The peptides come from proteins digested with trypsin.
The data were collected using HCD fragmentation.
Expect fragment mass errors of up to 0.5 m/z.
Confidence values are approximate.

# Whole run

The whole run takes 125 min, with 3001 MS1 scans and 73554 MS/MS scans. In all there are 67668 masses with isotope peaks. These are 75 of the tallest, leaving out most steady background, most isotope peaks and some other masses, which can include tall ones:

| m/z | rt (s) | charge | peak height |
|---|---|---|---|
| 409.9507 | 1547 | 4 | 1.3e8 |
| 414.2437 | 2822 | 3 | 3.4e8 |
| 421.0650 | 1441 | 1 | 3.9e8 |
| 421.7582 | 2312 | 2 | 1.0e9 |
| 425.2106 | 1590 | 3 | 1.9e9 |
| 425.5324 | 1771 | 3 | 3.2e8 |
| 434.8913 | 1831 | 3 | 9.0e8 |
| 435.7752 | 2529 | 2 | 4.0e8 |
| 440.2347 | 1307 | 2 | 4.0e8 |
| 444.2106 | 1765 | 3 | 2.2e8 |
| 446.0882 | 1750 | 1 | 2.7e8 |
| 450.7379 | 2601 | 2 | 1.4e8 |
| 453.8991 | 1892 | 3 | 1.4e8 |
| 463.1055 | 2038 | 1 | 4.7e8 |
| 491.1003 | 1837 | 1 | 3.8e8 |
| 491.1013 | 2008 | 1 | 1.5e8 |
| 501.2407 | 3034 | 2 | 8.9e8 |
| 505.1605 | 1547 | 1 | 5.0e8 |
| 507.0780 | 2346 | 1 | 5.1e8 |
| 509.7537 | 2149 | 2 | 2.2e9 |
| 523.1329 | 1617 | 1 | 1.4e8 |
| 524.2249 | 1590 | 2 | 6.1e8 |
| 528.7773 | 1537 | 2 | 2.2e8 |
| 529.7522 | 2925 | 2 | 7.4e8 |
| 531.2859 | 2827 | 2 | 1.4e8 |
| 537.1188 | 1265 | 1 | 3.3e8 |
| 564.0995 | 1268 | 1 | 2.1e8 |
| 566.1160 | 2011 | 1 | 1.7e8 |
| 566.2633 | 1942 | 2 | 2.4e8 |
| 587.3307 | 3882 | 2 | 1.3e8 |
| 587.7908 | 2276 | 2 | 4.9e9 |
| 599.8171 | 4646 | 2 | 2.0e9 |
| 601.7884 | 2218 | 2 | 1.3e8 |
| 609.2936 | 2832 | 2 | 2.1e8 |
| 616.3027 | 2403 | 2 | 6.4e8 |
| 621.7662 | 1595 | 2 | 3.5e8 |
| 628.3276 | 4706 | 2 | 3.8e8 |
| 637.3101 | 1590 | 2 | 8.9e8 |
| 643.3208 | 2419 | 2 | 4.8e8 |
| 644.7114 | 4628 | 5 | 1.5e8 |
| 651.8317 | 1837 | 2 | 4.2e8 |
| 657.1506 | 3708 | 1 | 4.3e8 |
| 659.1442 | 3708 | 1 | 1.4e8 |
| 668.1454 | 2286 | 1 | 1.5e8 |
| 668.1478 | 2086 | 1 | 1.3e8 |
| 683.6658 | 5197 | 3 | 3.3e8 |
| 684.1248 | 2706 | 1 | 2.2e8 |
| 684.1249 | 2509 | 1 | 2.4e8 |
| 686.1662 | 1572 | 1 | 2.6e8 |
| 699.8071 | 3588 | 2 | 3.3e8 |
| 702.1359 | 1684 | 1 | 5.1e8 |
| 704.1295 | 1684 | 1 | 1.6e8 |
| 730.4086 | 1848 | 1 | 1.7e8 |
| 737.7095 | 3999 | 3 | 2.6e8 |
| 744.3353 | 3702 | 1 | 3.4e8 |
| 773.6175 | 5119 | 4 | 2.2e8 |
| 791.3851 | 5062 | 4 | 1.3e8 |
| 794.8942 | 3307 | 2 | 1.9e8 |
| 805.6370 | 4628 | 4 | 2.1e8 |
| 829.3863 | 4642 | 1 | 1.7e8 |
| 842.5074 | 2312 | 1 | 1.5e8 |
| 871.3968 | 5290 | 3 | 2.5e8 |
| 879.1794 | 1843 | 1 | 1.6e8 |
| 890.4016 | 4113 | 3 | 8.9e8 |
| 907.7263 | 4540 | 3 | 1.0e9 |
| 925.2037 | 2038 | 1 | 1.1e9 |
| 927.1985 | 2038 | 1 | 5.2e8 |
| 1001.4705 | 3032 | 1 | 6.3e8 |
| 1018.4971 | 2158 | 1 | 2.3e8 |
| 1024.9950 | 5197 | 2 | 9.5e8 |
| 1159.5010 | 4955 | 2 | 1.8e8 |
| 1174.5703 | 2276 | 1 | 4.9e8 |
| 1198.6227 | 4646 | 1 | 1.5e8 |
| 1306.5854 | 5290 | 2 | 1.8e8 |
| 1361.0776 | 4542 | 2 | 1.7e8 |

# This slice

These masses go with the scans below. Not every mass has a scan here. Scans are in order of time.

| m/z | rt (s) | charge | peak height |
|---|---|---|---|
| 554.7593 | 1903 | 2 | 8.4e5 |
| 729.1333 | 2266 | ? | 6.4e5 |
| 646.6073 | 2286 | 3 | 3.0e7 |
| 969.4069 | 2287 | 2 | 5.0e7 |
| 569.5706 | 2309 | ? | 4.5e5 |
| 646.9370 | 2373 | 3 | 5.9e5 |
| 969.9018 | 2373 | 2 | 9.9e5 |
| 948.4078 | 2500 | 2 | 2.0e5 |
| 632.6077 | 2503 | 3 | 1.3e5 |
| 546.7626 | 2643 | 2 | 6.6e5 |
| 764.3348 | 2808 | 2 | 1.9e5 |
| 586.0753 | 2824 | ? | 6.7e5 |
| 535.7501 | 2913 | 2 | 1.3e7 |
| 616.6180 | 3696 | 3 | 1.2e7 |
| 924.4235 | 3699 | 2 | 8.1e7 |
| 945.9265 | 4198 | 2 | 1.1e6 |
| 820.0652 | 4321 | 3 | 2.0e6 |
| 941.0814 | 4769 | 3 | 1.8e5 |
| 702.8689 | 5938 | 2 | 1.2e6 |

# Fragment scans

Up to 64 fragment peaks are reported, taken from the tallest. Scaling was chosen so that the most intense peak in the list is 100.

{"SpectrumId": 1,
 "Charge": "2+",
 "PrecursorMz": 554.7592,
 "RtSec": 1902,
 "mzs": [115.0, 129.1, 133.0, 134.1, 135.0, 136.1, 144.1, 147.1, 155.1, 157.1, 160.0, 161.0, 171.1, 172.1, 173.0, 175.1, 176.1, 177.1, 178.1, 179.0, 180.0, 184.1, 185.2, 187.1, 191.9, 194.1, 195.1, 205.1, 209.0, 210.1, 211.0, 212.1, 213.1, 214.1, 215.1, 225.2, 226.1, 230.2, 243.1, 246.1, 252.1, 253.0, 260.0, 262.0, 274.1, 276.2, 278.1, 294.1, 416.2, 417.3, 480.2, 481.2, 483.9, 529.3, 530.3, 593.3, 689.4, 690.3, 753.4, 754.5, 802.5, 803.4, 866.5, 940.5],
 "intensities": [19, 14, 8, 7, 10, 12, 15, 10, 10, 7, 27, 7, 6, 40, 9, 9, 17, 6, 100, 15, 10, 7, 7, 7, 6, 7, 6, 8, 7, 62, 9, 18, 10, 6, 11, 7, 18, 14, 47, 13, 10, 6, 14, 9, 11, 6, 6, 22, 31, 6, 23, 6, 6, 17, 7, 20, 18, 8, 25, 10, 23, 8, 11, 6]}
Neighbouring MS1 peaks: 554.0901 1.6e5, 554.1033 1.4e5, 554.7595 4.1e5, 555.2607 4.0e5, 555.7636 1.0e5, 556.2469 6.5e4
Matched peaks: 243.1 [b3] | 172.1 [b2] | 753.4 [y6] | 480.2 [y4] | 294.1 [y2] | 593.3 [y5] | 226.1 [b3-17] | 144.1 [a2] | 129.1 [y1-18] | 866.5 [y7] | 215.1 [a3] | 155.1 [b2-17] | 147.1 [y1] | 754.5 [y6 isotope] | 225.2 [b3-18] | 276.2 [y2-18] | 481.2 [y4 isotope]
Possible sequences:
* NGAIC[+57.0215]IGEM[+15.9949]K | 0.99

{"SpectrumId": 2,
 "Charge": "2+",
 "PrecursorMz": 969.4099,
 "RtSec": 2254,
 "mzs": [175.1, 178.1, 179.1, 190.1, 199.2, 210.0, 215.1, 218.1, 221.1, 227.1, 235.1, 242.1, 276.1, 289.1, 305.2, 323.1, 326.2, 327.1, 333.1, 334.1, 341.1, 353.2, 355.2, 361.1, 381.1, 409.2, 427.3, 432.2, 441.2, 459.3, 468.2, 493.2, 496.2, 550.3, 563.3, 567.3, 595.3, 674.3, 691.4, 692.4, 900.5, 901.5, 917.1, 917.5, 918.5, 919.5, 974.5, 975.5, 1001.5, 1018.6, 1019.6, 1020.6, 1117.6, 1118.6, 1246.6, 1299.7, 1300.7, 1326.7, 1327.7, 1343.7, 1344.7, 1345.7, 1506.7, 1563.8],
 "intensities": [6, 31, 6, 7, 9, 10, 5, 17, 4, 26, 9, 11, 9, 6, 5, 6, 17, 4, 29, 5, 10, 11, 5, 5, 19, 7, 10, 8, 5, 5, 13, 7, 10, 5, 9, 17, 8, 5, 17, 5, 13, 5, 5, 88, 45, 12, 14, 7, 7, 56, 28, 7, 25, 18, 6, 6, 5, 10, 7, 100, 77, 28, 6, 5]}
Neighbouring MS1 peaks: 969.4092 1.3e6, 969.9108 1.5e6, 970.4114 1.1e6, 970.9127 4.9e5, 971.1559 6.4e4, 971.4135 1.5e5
Matched peaks: 1343.7 [y11] | 917.5 [y7] | 1344.7 [y11 isotope] | 1018.6 [y8] | 918.5 [y7 isotope] | 1019.6 [y8 isotope] | 1117.6 [y9] | 1118.6 [b10] | 691.4 [y5] | 567.3 [a5] | 900.5 [y7-17] | 1326.7 [y11-17] | 563.3 [y4] | 595.3 [b5] | 432.2 [b4] | 1001.5 [y8-17] | 1327.7 [y11-17 isotope] | 1506.7 [y12] | 1246.6 [y10] | 175.1 [y1] | 289.1 [y2] | 1563.8 [y13] | 692.4 [b6] | 901.5 [y7-17 isotope] | 215.1 [b2]
Possible sequences:
* VDC[+57.0215]GYPEVTPEQC[+57.0215]NNR | 0.99

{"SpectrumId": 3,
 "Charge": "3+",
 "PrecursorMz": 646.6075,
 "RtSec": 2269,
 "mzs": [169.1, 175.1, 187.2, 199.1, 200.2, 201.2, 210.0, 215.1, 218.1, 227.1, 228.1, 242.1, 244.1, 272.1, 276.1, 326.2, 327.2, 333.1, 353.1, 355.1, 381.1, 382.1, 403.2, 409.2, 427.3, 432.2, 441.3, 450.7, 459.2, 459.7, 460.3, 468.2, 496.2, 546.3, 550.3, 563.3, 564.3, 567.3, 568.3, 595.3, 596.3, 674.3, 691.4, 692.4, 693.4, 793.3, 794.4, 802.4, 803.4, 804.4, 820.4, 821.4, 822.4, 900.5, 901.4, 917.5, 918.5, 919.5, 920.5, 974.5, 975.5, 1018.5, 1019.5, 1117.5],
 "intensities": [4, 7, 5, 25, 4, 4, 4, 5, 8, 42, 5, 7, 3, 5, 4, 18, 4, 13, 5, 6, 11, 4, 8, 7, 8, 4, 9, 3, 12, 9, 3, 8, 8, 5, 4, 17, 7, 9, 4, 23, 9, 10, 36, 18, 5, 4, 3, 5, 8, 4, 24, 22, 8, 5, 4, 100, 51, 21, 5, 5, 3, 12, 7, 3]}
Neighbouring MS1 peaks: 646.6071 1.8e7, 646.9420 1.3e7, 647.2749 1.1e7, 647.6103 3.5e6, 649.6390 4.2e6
The same neutral mass as scan 2, at another charge and at about the same time. Shared peaks include that scan's b4, b5, y1, y4, y5, y7, y8 and y9.
Matched peaks: 917.5 [y7] | 918.5 [y7 isotope] | 691.4 [y5] | 820.4 [y6] | 595.3 [b5] | 563.3 [y4] | 1018.5 [y8] | 459.2 [y7^2+] | 674.3 [b6-18 or y5-17] | 567.3 [a5] | 596.3 [b5 isotope] | 803.4 [b7-18 or y6-17] | 403.2 [y3] | 1019.5 [y8 isotope] | 564.3 [y4 isotope] | 175.1 [y1] | 900.5 [y7-17] | 187.2 [a2] | 802.4 [y6-18] | 546.3 [y4-17] | 215.1 [b2] | 432.2 [b4] | 793.3 [a7] | 1117.5 [y9]
Possible sequences:
* VDC[+57.0215]GYPEVTPEQC[+57.0215]NNR | 0.99

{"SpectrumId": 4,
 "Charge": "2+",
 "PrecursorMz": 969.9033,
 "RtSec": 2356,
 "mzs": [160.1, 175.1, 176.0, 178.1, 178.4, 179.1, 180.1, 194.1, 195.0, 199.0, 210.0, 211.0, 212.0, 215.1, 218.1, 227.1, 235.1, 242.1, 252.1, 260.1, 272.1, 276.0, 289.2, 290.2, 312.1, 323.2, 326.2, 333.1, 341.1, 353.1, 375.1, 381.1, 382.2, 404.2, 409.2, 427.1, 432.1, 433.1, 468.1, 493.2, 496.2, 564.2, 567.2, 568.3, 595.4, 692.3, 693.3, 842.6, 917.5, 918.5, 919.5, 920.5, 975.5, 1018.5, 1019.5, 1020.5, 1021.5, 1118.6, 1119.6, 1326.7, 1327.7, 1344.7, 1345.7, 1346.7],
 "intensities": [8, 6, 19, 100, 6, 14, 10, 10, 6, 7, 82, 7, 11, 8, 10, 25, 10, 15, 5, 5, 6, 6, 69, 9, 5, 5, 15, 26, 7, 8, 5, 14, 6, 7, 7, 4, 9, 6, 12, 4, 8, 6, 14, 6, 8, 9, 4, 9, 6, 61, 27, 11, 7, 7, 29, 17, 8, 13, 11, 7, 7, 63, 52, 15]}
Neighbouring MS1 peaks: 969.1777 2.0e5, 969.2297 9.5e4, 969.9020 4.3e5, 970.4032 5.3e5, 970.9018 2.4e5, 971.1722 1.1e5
Compared with scan 2, this peptide measures about 0.99 Da heavier. Recurring here: that scan's b2, b5, y1 and y2.
Matched peaks: 289.2 [y2] | 1344.7 [y11] | 918.5 [y7] | 1345.7 [y11 isotope] | 1019.5 [y8] | 919.5 [y7 isotope] | 1020.5 [y8 isotope] | 567.2 [a5] | 1118.6 [y9 or b10] | 692.3 [y5 or b6] | 215.1 [b2] | 1021.5 [b9] | 595.4 [b5] | 1326.7 [y11-18] | 175.1 [y1] | 564.2 [y4] | 375.1 [b3]
Possible sequences:
* VDC[+57.0215]GYPEVTPEQC[+57.0215]N[+0.9840]NR | 0.95
* VDC[+57.0215]GYPEVTPEQC[+57.0215]NN[+0.9840]R | 0.05
Too few site-determining ions to place the modification firmly.

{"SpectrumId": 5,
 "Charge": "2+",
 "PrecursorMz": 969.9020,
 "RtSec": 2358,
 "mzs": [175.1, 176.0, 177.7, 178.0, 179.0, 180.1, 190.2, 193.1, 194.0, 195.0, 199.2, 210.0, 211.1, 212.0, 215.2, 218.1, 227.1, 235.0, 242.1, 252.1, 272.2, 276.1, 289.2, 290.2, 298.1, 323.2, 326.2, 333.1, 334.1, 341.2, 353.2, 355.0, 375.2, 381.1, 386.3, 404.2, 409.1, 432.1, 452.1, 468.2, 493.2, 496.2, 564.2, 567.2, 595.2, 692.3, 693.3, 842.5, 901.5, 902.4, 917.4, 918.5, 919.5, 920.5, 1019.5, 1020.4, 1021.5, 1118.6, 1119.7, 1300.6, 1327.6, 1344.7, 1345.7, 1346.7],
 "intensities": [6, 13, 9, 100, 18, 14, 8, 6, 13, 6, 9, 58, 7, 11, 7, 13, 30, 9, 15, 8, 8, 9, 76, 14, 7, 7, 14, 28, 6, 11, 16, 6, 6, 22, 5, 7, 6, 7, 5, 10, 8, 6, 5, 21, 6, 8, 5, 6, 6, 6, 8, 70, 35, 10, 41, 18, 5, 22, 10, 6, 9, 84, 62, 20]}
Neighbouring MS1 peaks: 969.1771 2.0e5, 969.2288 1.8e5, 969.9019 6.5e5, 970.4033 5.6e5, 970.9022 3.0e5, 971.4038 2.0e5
The same precursor as scan 4 and at about the same time. Recurring here: that scan's b5, b9, y1, y2, y4, y7, y8 and y11.
Matched peaks: 1344.7 [y11] | 289.2 [y2] | 918.5 [y7] | 1345.7 [y11 isotope] | 1019.5 [y8] | 919.5 [y7 isotope] | 1118.6 [y9 or b10] | 567.2 [a5] | 1020.4 [y8 isotope] | 1327.6 [y11-17] | 692.3 [y5 or b6] | 272.2 [y2-17] | 432.1 [b4] | 215.2 [b2] | 902.4 [b8-18] | 901.5 [y7-17] | 595.2 [b5] | 375.2 [b3] | 175.1 [y1] | 386.3 [y3-18] | 564.2 [y4] | 1021.5 [b9]
Possible sequences:
* VDC[+57.0215]GYPEVTPEQC[+57.0215]N[+0.9840]NR | 0.90
* VDC[+57.0215]GYPEVTPEQC[+57.0215]NN[+0.9840]R | 0.05
Too few site-determining ions to place the modification firmly.

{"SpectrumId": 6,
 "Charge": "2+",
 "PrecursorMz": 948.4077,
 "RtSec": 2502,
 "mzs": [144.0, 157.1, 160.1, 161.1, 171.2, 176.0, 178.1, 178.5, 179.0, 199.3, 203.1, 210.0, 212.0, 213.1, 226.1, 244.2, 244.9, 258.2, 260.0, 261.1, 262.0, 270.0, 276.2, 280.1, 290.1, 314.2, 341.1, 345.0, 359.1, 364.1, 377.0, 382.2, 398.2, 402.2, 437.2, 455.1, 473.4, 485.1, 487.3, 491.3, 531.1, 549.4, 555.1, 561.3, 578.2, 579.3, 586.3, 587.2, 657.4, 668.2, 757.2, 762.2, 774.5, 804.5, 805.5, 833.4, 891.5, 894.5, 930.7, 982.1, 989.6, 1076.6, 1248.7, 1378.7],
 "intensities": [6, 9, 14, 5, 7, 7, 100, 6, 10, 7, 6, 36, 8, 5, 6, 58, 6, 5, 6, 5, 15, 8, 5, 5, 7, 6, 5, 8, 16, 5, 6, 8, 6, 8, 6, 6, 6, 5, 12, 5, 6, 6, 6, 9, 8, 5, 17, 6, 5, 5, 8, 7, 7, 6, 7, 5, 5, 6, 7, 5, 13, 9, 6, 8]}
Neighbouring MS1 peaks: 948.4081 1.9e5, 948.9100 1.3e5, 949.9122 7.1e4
Matched peaks: 244.2 [y2 or a3] | 586.3 [y5] | 359.1 [y3 or b4] | 989.6 [y10] | 487.3 [y4] | 157.1 [b2] | 1076.6 [y11] | 226.1 [y2-18] | 804.5 [y7] | 587.2 [y5 isotope] | 657.4 [y6]
Possible sequences:
* GVDSC[+57.0215]EGDSGGAFAVQDPK | 0.99

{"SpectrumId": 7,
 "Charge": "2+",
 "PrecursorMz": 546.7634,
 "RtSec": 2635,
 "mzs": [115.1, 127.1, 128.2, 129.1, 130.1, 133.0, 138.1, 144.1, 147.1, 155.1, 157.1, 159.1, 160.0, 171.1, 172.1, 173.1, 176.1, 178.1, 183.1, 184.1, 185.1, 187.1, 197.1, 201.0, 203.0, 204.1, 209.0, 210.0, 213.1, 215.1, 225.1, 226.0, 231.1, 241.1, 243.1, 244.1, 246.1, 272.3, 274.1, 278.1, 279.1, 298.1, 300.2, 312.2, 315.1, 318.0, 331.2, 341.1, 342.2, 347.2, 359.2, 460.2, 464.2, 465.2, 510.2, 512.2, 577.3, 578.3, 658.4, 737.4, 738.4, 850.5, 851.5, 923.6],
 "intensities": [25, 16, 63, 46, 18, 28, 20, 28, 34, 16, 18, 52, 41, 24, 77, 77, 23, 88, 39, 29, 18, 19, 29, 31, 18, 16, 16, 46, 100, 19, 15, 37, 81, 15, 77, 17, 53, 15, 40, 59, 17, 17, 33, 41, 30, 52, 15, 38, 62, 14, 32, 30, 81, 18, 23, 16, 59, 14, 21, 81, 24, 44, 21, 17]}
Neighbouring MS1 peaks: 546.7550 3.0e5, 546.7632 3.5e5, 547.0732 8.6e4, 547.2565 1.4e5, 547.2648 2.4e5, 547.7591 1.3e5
Against scan 1, this peptide measures about 15.99 Da lighter. The peaks in common include scan 1's b2, b3 and y1. Shifted by that mass: that scan's y2 to 278.1, y4 to 464.2, y5 to 577.3, y6 to 737.4, y7 to 850.5.
Matched peaks: 464.2 [y4] | 737.4 [y6] | 172.1 [b2] | 243.1 [b3] | 577.3 [y5] | 278.1 [y2] | 850.5 [y7] | 226.0 [b3-17] | 147.1 [y1] | 144.1 [a2] | 738.4 [y6 isotope] | 851.5 [y7 isotope] | 658.4 [a7] | 215.1 [a3] | 465.2 [y4 isotope] | 155.1 [b2-17] | 225.1 [b3-18] | 578.3 [y5 isotope]
Possible sequences:
* NGAIC[+57.0215]IGEMK | 0.99

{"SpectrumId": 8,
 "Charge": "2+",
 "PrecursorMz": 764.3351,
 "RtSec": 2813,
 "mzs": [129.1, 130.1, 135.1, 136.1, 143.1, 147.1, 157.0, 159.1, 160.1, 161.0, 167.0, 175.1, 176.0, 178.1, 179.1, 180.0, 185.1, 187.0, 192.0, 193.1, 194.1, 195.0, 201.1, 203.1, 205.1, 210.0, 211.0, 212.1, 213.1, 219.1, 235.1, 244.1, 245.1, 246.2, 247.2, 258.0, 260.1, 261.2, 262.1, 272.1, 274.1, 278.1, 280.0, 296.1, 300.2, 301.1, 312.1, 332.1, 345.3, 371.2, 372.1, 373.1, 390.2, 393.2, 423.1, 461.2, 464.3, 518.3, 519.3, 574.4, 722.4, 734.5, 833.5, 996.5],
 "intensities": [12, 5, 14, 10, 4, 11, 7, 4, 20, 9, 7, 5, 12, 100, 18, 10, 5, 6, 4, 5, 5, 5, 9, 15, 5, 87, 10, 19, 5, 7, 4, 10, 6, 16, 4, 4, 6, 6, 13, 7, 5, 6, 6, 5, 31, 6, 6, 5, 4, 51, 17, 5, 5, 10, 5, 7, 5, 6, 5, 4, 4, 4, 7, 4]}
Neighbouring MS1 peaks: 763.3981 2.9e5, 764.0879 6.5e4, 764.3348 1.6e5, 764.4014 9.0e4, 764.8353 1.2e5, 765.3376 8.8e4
Matched peaks: 203.1 [b2] | 129.1 [y1-18] | 147.1 [y1] | 244.1 [y2-17] | 461.2 [y4] | 833.5 [y7] | 185.1 [b2-18] | 332.1 [b3] | 390.2 [y3] | 175.1 [a2] | 996.5 [y8] | 734.5 [y6] | 574.4 [y5]
Possible sequences:
* SDEAEYVC[+57.0215]IAENK | 0.90

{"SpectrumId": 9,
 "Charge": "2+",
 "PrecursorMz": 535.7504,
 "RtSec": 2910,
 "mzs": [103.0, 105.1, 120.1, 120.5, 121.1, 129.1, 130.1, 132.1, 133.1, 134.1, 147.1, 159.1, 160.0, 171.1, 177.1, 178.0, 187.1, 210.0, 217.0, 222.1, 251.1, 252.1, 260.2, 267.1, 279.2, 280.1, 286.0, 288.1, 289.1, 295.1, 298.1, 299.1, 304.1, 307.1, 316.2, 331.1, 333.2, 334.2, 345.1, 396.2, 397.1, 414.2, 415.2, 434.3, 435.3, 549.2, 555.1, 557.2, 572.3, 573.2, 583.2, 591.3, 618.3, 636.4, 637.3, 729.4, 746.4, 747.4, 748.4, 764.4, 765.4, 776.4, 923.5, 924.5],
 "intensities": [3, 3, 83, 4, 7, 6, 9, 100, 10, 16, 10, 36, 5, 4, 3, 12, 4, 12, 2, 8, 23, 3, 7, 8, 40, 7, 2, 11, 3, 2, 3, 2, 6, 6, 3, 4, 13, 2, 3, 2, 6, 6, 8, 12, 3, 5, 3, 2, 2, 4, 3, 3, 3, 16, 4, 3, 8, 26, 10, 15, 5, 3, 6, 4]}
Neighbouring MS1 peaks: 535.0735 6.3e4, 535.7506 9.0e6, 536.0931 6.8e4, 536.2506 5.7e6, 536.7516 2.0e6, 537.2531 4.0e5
Matched peaks: 120.1 [immonium F] | 747.4 [b7-17] | 636.4 [b6] | 764.4 [b7] | 434.3 [b4] | 147.1 [y1] | 748.4 [b7-17 isotope] | 130.1 [y1-17] | 746.4 [b7-18] | 307.1 [y2] | 129.1 [y1-18] | 765.4 [b7 isotope] | 618.3 [b6-18]
Possible sequences:
* KASFSDQC[+57.0215]K | 0.45
* something unlisted | 0.55

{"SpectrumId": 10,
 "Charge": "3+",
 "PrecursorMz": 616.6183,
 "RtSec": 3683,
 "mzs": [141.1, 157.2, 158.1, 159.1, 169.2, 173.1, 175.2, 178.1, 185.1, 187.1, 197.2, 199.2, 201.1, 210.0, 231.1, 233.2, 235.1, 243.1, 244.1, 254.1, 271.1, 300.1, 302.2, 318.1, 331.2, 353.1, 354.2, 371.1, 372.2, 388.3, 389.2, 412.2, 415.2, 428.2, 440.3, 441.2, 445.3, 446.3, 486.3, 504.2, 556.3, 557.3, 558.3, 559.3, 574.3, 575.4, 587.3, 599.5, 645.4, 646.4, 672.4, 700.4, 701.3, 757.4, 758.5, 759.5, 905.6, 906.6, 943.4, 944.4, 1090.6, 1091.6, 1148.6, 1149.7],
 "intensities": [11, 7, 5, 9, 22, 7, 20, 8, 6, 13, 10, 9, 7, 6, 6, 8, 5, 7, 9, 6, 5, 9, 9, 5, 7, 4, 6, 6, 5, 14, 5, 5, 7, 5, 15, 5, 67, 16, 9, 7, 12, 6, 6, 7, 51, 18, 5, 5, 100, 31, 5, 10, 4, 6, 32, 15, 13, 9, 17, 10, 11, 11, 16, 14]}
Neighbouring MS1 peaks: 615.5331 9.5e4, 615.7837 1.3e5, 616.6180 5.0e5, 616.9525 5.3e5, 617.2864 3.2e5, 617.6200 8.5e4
Matched peaks: 645.4 [y7] | 445.3 [y5] | 574.3 [y6] | 758.5 [y8] | 646.4 [y7 isotope] | 169.2 [b2-18] | 175.2 [y1] | 575.4 [y6 isotope] | 943.4 [b10] | 446.3 [y5 isotope] | 1148.6 [y12] | 388.3 [y4] | 1149.7 [y12 isotope] | 905.6 [y9] | 187.1 [b2] | 556.3 [y6-18] | 1090.6 [b11] | 700.4 [b7] | 944.4 [b10 isotope] | 486.3 [b5-18] | 906.6 [y9 isotope] | 159.1 [a2] | 302.2 [b3] | 157.2 [y1-18] | 504.2 [b5] | 331.2 [y3] | 757.4 [b8] | 371.1 [b4-18] | 428.2 [y5-17] | 701.3 [b7 isotope]
Possible sequences:
* ADDSDPVGGEFLAEGGGVR | 0.99

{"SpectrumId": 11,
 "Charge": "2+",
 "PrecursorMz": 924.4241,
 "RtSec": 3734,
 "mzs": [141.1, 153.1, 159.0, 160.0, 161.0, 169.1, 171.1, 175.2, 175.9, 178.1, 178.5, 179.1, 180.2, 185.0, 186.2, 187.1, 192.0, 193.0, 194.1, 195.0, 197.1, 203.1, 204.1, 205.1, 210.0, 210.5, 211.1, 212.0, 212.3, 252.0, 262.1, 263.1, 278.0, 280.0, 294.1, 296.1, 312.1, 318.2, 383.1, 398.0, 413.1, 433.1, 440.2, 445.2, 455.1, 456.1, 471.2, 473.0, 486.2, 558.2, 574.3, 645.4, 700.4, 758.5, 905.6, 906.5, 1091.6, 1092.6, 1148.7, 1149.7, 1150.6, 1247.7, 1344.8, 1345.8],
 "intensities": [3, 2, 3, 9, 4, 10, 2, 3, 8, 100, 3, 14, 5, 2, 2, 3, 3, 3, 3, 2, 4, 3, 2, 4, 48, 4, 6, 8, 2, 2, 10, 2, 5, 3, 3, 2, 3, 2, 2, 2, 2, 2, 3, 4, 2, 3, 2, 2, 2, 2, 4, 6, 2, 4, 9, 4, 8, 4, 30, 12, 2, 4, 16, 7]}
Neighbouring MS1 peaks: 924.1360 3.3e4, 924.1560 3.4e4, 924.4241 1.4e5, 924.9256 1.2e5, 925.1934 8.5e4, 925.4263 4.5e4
Same neutral mass as scan 10, at another charge. The peaks in common include that scan's b7, y1, y5, y6, y7, y8, y9 and y12.
Matched peaks: 1148.7 [y12] | 1344.8 [y14] | 1149.7 [y12 isotope] | 169.1 [b2-18] | 905.6 [y9] | 1091.6 [y11] | 1345.8 [y14 isotope] | 645.4 [y7] | 758.5 [y8] | 906.5 [y9 isotope] | 574.3 [y6] | 1247.7 [y13] | 445.2 [y5] | 1092.6 [y11 isotope] | 175.2 [y1] | 187.1 [b2] | 700.4 [b7] | 486.2 [b5-18]
Possible sequences:
* ADDSDPVGGEFLAEGGGVR | 0.99

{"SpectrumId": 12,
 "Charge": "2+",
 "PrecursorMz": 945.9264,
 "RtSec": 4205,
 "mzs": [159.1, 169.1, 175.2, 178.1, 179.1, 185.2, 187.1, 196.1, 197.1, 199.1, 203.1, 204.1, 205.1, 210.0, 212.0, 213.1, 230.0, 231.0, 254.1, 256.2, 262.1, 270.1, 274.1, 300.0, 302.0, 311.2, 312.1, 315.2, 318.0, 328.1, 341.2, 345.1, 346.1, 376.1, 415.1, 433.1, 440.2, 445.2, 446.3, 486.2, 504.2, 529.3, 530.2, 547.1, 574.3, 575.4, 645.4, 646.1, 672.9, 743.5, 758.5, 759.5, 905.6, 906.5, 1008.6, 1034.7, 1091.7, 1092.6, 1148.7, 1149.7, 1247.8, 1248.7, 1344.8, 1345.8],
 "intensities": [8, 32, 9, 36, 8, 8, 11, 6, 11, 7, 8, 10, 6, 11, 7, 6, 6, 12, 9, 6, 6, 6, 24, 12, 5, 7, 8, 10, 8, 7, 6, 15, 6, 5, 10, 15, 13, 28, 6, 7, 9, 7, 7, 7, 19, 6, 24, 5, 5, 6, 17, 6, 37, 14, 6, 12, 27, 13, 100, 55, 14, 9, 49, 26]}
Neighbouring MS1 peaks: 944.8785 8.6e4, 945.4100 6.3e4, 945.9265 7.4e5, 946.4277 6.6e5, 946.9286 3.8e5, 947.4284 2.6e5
Compared with scan 11, this peptide measures about 43.00 Da heavier. Shared peaks include that scan's y6, y7, y8, y9, y11, y12, y13 and y14. Moved by the same mass: scan 11's b2 to 230.0, b7 to 743.5.
Matched peaks: 1148.7 [y12] | 1149.7 [y12 isotope] | 1344.8 [y14] | 905.6 [y9] | 445.2 [y5] | 1091.7 [y11] | 1345.8 [y14 isotope] | 645.4 [y7] | 274.1 [y2] | 574.3 [y6] | 758.5 [y8] | 345.1 [b3] | 906.5 [y9 isotope] | 1247.8 [y13] | 1092.6 [y11 isotope] | 1034.7 [y10] | 1248.7 [y13 isotope] | 175.2 [y1] | 529.3 [b5-18] | 212.0 [b2-18] | 328.1 [b3-17] | 547.1 [b5] | 256.2 [y2-18] | 230.0 [b2] | 743.5 [b7] | 759.5 [y8 isotope] | 446.3 [y5 isotope] | 575.4 [y6 isotope] | 672.9 [y14^2+]
Possible sequences:
* [+43.0058]-ADDSDPVGGEFLAEGGGVR | 0.70
* something unlisted | 0.30

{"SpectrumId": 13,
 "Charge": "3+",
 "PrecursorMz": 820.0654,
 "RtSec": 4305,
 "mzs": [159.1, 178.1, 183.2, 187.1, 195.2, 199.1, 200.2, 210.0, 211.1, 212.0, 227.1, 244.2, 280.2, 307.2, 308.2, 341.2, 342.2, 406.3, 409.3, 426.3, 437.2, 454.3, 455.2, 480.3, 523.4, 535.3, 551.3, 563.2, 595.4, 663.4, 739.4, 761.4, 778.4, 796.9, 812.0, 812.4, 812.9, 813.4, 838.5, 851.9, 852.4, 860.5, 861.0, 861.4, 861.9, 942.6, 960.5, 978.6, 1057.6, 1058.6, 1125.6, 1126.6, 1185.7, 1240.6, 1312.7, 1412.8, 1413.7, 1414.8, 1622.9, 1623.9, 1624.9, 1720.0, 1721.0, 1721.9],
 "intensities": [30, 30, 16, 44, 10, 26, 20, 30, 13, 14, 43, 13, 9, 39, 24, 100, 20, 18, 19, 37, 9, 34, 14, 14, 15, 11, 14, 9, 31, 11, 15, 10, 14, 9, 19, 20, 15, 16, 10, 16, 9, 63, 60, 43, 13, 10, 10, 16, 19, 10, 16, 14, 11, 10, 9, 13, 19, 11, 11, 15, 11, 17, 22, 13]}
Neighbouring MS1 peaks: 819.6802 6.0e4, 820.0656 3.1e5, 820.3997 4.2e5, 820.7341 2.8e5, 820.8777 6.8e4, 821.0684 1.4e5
Matched peaks: 860.5 [y15^2+] | 187.1 [b2] | 307.2 [y2] | 454.3 [y7^2+] | 159.1 [a2] | 1721.0 [y15 isotope] | 812.0 [y14^2+] | 406.3 [y3] | 1720.0 [y15] | 1125.6 [y9] | 978.6 [y8] | 739.4 [b7] | 778.4 [y6] | 1126.6 [y9 isotope] | 1412.8 [y12] | 535.3 [y4] | 1622.9 [y14] | 663.4 [y5] | 960.5 [y8-18] | 1240.6 [y10] | 761.4 [y6-17] | 563.2 [y9^2+]
Possible sequences:
* DAVPENLPPLTADFAEDKEVC[+57.0215]K | 0.99

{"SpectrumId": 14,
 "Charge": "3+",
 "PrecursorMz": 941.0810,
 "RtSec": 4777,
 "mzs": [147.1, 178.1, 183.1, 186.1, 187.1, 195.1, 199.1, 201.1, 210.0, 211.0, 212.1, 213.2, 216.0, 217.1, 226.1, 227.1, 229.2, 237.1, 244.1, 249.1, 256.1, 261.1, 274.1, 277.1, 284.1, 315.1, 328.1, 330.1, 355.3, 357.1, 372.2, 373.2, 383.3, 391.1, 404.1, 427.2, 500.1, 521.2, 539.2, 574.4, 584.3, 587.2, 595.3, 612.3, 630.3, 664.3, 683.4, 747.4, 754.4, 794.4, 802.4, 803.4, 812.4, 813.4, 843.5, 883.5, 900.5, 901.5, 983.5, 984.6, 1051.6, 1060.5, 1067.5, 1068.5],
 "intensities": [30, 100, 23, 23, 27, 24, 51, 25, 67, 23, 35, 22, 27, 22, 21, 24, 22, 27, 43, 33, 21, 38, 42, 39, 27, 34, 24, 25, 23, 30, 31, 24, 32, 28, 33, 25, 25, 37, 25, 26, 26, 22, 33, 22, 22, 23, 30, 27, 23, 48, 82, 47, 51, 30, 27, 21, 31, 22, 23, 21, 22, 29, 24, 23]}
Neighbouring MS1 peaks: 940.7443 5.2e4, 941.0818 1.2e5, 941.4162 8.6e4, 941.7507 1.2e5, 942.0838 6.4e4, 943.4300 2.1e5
Matched peaks: 794.4 [y6] | 277.1 [b2] | 261.1 [y2] | 521.2 [y4] | 249.1 [a2] | 147.1 [y1] | 391.1 [b3] | 747.4 [b6 or b14-18^2+] | 1067.5 [y8] | 630.3 [b12-18^2+] | 587.2 [b5]
Possible sequences:
* IYNPVC[+57.0215]GTDGVTYANEC[+57.0215]LLC[+57.0215]MENK | 0.90

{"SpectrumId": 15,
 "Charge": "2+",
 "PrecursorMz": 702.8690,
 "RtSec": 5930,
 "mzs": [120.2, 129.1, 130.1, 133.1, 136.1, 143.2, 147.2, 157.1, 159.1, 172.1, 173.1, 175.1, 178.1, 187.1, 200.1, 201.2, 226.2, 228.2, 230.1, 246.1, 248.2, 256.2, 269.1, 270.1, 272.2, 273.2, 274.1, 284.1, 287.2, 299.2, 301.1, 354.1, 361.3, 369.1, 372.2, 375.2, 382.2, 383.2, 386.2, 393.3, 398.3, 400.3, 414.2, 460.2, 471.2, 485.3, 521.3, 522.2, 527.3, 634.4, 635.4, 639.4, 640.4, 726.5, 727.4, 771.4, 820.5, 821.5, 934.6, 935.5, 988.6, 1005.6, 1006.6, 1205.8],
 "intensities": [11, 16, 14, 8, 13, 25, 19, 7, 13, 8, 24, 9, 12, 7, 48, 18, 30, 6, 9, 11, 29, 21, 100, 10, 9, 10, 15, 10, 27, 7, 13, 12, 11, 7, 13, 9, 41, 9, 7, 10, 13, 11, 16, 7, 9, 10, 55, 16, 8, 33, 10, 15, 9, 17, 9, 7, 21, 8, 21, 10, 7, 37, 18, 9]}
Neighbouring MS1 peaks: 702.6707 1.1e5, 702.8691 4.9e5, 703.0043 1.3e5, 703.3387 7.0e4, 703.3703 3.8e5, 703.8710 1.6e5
Matched peaks: 269.1 [b3-18] | 521.3 [y4] | 200.1 [b2] | 382.2 [b4-18] | 1005.6 [y8] | 634.4 [y5] | 248.2 [y2] | 287.2 [b3] | 934.6 [y7] | 820.5 [y6] | 147.2 [y1] | 1006.6 [y8 isotope] | 129.1 [y1-18] | 522.2 [y4 isotope] | 159.1 [immonium W] | 372.2 [a4] | 400.3 [b4] | 361.3 [y3] | 635.4 [y5 isotope] | 935.5 [y7 isotope] | 471.2 [b5] | 1205.8 [y10] | 383.2 [b4-18 isotope] | 172.1 [a2] | 821.5 [y6 isotope] | 771.4 [b7] | 988.6 [y8-17]
Possible sequences:
* [+43.0058]-GVSLANWLC[+57.0215]LTK | 0.85
* something unlisted | 0.15

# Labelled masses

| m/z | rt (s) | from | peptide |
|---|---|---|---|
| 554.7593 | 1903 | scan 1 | NGAIC[+57.0215]IGEM[+15.9949]K |
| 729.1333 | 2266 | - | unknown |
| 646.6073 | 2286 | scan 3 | VDC[+57.0215]GYPEVTPEQC[+57.0215]NNR |
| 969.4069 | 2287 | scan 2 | VDC[+57.0215]GYPEVTPEQC[+57.0215]NNR |
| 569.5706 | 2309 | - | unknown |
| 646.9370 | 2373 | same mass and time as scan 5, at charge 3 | VDC[+57.0215]GYPEVTPEQC[+57.0215]N[+0.9840]NR (site uncertain) |
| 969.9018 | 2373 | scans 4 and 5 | VDC[+57.0215]GYPEVTPEQC[+57.0215]N[+0.9840]NR (site uncertain) |
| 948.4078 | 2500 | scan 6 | GVDSC[+57.0215]EGDSGGAFAVQDPK |
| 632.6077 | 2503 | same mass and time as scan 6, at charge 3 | GVDSC[+57.0215]EGDSGGAFAVQDPK |
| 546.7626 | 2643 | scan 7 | NGAIC[+57.0215]IGEMK |
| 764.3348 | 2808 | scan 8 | SDEAEYVC[+57.0215]IAENK |
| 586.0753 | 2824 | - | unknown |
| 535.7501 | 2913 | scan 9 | KASFSDQC[+57.0215]K (only a guess) |
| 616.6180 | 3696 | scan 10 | ADDSDPVGGEFLAEGGGVR |
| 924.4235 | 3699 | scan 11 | ADDSDPVGGEFLAEGGGVR |
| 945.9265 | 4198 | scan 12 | [+43.0058]-ADDSDPVGGEFLAEGGGVR (uncertain) |
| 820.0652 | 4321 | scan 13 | DAVPENLPPLTADFAEDKEVC[+57.0215]K |
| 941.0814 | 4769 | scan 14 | IYNPVC[+57.0215]GTDGVTYANEC[+57.0215]LLC[+57.0215]MENK |
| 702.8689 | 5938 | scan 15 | [+43.0058]-GVSLANWLC[+57.0215]LTK |